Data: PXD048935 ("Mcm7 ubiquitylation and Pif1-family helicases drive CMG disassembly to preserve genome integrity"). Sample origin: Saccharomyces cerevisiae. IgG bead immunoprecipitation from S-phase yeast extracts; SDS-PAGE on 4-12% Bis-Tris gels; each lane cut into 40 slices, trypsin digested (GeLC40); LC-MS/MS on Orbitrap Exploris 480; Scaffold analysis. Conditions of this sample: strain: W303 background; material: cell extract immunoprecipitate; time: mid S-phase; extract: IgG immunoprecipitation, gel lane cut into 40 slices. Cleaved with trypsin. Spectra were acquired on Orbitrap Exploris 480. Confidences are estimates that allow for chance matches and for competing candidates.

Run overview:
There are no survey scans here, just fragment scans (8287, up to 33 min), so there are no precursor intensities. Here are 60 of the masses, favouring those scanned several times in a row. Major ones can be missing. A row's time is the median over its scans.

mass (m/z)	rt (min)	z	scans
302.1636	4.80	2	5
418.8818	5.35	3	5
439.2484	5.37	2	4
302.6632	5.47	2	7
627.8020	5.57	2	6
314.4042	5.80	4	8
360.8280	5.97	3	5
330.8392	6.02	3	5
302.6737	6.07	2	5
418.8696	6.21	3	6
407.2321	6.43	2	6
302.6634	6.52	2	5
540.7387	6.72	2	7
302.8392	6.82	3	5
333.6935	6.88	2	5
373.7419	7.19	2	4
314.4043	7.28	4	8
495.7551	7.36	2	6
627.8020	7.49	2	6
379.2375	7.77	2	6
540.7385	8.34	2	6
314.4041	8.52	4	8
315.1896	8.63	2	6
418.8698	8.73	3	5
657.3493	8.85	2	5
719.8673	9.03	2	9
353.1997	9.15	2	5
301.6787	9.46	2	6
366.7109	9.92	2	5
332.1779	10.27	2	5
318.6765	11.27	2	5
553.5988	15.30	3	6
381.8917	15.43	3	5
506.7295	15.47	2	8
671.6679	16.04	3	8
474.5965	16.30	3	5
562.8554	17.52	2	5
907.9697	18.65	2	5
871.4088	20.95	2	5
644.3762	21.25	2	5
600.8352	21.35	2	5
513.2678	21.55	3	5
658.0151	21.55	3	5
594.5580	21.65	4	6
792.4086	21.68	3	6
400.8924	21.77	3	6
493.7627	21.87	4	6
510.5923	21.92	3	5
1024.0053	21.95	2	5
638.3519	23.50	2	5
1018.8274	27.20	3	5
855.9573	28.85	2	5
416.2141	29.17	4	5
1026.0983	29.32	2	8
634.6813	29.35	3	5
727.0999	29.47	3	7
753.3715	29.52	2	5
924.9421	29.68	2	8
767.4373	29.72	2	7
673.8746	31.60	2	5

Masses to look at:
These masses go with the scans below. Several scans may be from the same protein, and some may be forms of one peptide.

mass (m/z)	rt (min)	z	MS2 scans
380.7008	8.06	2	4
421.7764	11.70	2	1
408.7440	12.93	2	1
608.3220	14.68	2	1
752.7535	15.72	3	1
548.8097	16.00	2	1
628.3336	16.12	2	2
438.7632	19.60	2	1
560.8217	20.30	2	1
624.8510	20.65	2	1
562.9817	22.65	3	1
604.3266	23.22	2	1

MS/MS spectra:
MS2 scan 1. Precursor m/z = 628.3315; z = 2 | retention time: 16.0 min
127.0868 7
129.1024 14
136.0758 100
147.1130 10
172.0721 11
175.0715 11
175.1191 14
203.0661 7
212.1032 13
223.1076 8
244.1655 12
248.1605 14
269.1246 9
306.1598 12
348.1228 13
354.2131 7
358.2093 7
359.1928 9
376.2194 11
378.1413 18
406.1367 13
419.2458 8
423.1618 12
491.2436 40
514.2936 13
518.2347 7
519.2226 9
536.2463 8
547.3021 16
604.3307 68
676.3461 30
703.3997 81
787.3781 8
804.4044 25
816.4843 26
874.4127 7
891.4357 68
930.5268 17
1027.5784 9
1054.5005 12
Peak labels: 129.1024 is y1-H2O; 147.1130 is y1; 172.0721 is b2; 212.1032 is int PN; 248.1605 is y2; 269.1246 is int NGP; 358.2093 is y3-H2O; 359.1928 is y3-NH3; 376.2194 is y3; 423.1618 is b5-NH3; 491.2436 is y4; 514.2936 is y9++; 536.2463 is b6-NH3; 604.3307 is y5; 703.3997 is y6; 816.4843 is y7; 930.5268 is y8; 1027.5784 is y9
Peptide call: GNGPNLVIDQTK
Confidence: 90%
From: Elongation factor 2 (EFT1, P32324)

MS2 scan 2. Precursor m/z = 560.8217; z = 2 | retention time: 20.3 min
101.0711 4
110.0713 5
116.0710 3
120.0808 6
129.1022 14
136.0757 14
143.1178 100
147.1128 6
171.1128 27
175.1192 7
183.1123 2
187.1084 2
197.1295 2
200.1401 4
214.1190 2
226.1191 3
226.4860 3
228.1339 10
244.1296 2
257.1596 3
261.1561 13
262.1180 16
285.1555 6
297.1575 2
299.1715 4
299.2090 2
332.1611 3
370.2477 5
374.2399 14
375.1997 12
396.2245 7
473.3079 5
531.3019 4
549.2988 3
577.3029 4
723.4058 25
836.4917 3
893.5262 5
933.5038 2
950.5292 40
Peak labels: 129.1022 is y1-H2O; 136.0757 is imm(Y); 143.1178 is a2; 147.1128 is y1; 171.1128 is b2; 187.1084 is int SV; 200.1401 is a3; 214.1190 is int VGG; 228.1339 is b3; 244.1296 is y2-NH3; 257.1596 is a4; 261.1561 is y2; 285.1555 is b4; 374.2399 is y3; 473.3079 is y4; 723.4058 is y6; 836.4917 is y7; 933.5038 is y9-NH3; 950.5292 is y9
Peptide call: AVGGIYSVLNK
Confidence: 99%
From: Elongation factor 2 (EFT1, P32324)

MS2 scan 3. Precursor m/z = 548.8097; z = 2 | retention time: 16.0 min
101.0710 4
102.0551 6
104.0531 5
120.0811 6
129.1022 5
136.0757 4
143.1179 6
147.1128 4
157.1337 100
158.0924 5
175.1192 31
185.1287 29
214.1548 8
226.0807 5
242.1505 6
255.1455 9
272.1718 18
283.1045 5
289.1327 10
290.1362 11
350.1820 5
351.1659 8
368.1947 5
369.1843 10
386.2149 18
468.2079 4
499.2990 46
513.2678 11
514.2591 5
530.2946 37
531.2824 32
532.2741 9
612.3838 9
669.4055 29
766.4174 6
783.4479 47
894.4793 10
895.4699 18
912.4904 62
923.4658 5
Peak labels: 102.0551 is imm(E); 157.1337 is a2; 158.0924 is y1-NH3; 175.1192 is y1; 185.1287 is b2; 255.1455 is y2-NH3; 272.1718 is y2; 369.1843 is y3-NH3; 386.2149 is y3; 468.2079 is b5-NH3; 499.2990 is y4; 612.3838 is y5; 669.4055 is y6; 766.4174 is y7-NH3; 783.4479 is y7; 894.4793 is y8-H2O; 895.4699 is y8-NH3; 912.4904 is y8
Peptide call: AIENGIINPR
Confidence: 99%
From: Elongation factor 2 (EFT1, P32324)

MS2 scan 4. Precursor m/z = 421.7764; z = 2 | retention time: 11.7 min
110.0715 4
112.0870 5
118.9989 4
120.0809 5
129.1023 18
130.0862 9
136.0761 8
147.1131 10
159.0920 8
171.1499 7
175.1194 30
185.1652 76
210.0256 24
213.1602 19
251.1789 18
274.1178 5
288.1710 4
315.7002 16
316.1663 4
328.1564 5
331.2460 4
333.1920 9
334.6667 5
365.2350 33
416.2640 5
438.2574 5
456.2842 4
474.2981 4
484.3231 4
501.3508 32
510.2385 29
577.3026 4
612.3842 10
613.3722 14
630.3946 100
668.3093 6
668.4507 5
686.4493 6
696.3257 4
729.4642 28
Peak labels: 112.0870 is imm(R-NH3); 175.1194 is y1; 185.1652 is a2; 213.1602 is b2; 251.1789 is y4++; 315.7002 is y5++; 331.2460 is y2; 365.2350 is y6++; 456.2842 is int EGLK[+28.0313]; 484.3231 is y4-NH3; 501.3508 is y4; 612.3842 is y5-H2O; 613.3722 is y5-NH3; 630.3946 is y5; 729.4642 is y6
Peptide call: LVEGLK[+28.0313]R
Confidence: 90%
From: Elongation factor 2 (EFT1, P32324)

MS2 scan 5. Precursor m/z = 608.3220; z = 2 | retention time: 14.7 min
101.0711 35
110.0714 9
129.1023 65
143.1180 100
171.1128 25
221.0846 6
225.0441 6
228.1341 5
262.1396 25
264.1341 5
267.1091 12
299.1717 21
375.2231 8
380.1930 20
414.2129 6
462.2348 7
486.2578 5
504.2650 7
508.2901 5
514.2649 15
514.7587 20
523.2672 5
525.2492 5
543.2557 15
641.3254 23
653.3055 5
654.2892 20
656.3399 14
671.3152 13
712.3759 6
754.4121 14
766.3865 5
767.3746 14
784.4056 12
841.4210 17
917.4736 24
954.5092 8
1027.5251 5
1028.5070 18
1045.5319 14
Peak labels: 101.0711 is imm(Q); 110.0714 is imm(H); 143.1180 is a2; 171.1128 is b2; 228.1341 is int VQ; 262.1396 is y2; 267.1091 is int HE; 299.1717 is b3; 375.2231 is y3; 380.1930 is int LHE; 414.2129 is int YLH; 462.2348 is b4; 486.2578 is y4-H2O; 504.2650 is y4; 508.2901 is int HEIK; 514.2649 is y8-H2O++; 514.7587 is y8-NH3++; 523.2672 is y8++; 543.2557 is int YLHE; 641.3254 is y5; 712.3759 is b6; 754.4121 is y6; 841.4210 is b7; 917.4736 is y7; 954.5092 is b8; 1027.5251 is y8-H2O; 1028.5070 is y8-NH3; 1045.5319 is y8
Peptide call: AVQYLHEIKD
Confidence: 99%
From: Elongation factor 2 (EFT1, P32324)

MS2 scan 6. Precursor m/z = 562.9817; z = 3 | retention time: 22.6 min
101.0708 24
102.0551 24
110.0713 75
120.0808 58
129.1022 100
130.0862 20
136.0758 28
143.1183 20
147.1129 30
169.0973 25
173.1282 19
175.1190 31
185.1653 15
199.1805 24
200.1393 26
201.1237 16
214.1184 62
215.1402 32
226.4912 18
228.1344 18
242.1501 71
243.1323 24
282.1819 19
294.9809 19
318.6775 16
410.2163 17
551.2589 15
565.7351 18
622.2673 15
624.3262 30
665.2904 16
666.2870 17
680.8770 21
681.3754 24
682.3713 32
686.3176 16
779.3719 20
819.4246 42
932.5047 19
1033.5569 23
Peak labels: 110.0713 is imm(H); 175.1190 is y1; 214.1184 is b2; 410.2163 is y7++; 624.3262 is y11++; 680.8770 is y12++; 681.3754 is y12++ isotope; 682.3713 is y6; 819.4246 is y7; 932.5047 is y8; 1033.5569 is y9
Peptide call: VNILDVTLHADAIHR
Confidence: 99%
From: Elongation factor 2 (EFT1, P32324)

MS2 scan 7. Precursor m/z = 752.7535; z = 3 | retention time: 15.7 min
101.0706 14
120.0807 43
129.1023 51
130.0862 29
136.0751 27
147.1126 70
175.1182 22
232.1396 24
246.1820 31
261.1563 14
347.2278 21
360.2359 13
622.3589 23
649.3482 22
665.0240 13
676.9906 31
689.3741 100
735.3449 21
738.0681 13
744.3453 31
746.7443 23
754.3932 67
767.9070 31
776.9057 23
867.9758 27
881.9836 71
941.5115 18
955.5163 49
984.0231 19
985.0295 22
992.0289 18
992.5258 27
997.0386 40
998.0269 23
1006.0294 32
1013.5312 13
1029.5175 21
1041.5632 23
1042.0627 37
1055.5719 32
Peak labels: 101.0706 is imm(Q); 120.0807 is imm(F); 129.1023 is y1-H2O; 130.0862 is y1-NH3; 147.1126 is y1; 246.1820 is y2; 347.2278 is y3; 622.3589 is y11++; 649.3482 is b11++; 689.3741 is b12-NH3++; 746.7443 is parent-H2O+++; 767.9070 is b14-H2O++; 776.9057 is b14++; 881.9836 is b16++; 955.5163 is b17++; 997.0386 is b18-H2O++; 1006.0294 is b18++; 1013.5312 is b9; 1055.5719 is b19++
Peptide call: KRGQVVSEEQRPGTPLFTVK
Confidence: 90%
From: Elongation factor 2 (EFT1, P32324)

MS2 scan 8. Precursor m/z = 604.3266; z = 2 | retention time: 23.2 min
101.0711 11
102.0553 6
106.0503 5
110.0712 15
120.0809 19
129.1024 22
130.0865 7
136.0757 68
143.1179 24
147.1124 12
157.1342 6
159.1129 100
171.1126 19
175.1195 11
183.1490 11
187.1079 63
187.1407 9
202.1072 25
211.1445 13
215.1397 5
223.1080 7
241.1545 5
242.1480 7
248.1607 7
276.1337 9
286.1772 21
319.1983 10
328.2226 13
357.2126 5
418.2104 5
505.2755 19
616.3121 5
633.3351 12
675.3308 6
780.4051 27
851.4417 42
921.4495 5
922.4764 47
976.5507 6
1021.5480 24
Peak labels: 101.0711 is imm(Q); 120.0809 is imm(F); 129.1024 is y1-H2O; 130.0865 is y1-NH3; 143.1179 is int VA-CO; 147.1124 is y1; 159.1129 is a2; 171.1126 is int VA; 187.1079 is b2; 242.1480 is int VAA; 248.1607 is y2; 276.1337 is int FQ; 286.1772 is b3; 319.1983 is y3; 357.2126 is b4; 418.2104 is int AAFQ; 505.2755 is y4; 616.3121 is y5-NH3; 633.3351 is y5; 780.4051 is y6; 851.4417 is y7; 922.4764 is y8; 1021.5480 is y9
Peptide call: SVVAAFQWATK
Confidence: 99%
From: Elongation factor 2 (EFT1, P32324)

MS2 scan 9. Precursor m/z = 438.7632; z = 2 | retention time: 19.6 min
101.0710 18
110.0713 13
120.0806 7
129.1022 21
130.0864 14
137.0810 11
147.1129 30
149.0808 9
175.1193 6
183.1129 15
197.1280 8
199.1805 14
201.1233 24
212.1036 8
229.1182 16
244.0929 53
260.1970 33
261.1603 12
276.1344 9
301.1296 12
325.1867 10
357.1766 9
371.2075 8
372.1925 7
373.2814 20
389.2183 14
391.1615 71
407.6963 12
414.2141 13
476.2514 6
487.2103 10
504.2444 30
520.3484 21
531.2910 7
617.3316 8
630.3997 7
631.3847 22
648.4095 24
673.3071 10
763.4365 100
Peak labels: 101.0710 is imm(Q); 120.0806 is imm(F); 129.1022 is y1-H2O; 130.0864 is y1-NH3; 147.1129 is y1; 201.1233 is a2; 229.1182 is b2; 244.0929 is int DQ; 260.1970 is y2; 261.1603 is int FL; 276.1344 is int QF; 357.1766 is b3; 373.2814 is y3; 389.2183 is int QFL; 391.1615 is int DQF; 476.2514 is a4; 504.2444 is b4; 520.3484 is y4; 617.3316 is b5; 631.3847 is y5-NH3; 648.4095 is y5; 763.4365 is y6
Peptide call: IDQFLLK
Confidence: 99%
From: Elongation factor 2 (EFT1, P32324)

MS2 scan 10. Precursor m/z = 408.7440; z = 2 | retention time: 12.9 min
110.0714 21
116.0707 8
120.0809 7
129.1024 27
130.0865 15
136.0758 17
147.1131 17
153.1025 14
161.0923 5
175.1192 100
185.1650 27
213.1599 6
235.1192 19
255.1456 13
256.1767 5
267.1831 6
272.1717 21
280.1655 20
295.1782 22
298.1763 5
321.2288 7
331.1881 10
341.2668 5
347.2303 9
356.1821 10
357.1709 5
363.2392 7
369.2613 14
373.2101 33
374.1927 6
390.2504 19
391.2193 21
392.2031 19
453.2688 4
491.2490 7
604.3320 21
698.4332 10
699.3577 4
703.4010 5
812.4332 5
Against scan 1, this peptide measures about 439.17 Da lighter. The peaks in common include scan 1's y1, y4, y5 and y6.
Peak labels: 129.1024 is y1-H2O; 130.0865 is y1-NH3; 147.1131 is y1; 185.1650 is a2; 213.1599 is b2; 491.2490 is y4; 604.3320 is y5; 703.4010 is y6
Peptide call: LVIDQTK
Confidence: 98%
From: Elongation factor 2 (EFT1, P32324)

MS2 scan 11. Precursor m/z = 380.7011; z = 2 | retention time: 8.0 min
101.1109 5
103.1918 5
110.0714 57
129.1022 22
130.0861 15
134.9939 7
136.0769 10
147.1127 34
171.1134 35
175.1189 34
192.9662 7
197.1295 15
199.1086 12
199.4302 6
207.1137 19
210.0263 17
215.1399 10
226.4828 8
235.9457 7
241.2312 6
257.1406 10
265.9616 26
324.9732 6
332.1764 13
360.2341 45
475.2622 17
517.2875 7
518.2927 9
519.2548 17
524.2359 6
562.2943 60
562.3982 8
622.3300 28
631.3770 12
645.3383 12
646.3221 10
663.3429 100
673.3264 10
Peak labels: 171.1134 is a2; 175.1189 is y1; 199.1086 is b2; 332.1764 is y6++; 360.2341 is y3; 475.2622 is y4; 562.2943 is y5; 646.3221 is y6-NH3; 663.3429 is y6
Peptide call: PTSDKGR
Confidence: 98%
From: Elongation factor 2 (EFT1, P32324)

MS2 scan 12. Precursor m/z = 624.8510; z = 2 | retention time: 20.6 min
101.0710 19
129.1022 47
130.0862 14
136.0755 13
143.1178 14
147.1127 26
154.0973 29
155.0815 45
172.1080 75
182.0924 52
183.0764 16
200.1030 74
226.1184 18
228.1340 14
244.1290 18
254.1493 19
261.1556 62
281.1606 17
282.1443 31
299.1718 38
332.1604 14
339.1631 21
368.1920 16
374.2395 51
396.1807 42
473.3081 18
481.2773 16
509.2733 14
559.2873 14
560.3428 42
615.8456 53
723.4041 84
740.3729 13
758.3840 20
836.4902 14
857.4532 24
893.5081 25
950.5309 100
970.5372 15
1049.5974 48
Against scan 2, the neutral mass is about 128.06 Da heavier. Recurring here: that scan's y1, y2, y3, y4, y6, y7 and y9. Shifted by that mass: that scan's b2 to 299.1718 (b3 here).
Peak labels: 101.0710 is a1; 129.1022 is y1-H2O; 130.0862 is y1-NH3; 136.0755 is imm(Y); 147.1127 is y1; 172.1080 is a2; 182.0924 is b2-H2O; 183.0764 is b2-NH3; 200.1030 is b2; 228.1340 is int LN; 244.1290 is y2-NH3; 261.1556 is y2; 281.1606 is b3-H2O; 282.1443 is b3-NH3; 299.1718 is b3; 339.1631 is b4-NH3; 374.2395 is y3; 473.3081 is y4; 509.2733 is b6-NH3; 560.3428 is y5; 615.8456 is parent-H2O++; 723.4041 is y6; 758.3840 is b8-H2O; 836.4902 is y7; 857.4532 is b9-H2O; 893.5081 is y8; 950.5309 is y9; 970.5372 is b10-H2O; 1049.5974 is y10
Peptide call: QAVGGIYSVLNK
Confidence: 99%
From: Elongation factor 2 (EFT1, P32324)

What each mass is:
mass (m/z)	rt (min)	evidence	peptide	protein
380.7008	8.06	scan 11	PTSDKGR	EFT1
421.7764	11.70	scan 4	LVEGLK[+28.0313]R	EFT1
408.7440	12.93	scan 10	LVIDQTK	EFT1
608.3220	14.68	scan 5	AVQYLHEIKD	EFT1
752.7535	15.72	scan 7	KRGQVVSEEQRPGTPLFTVK	EFT1
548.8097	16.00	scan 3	AIENGIINPR	EFT1
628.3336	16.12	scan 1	GNGPNLVIDQTK	EFT1
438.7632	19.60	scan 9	IDQFLLK	EFT1
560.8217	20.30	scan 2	AVGGIYSVLNK	EFT1
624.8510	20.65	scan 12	QAVGGIYSVLNK	EFT1
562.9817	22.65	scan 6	VNILDVTLHADAIHR	EFT1
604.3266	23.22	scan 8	SVVAAFQWATK	EFT1

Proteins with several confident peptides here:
- Scans 1, 2, 3, 4, 5, 6, 7, 8, 9, 10, 11 and 12: 12 peptides of Elongation factor 2 (EFT1, P32324). These scans cover residues 387-393, 459-465, 504-510, 600-609, 640-672, 686-700 and 738-769 of its 842 residues.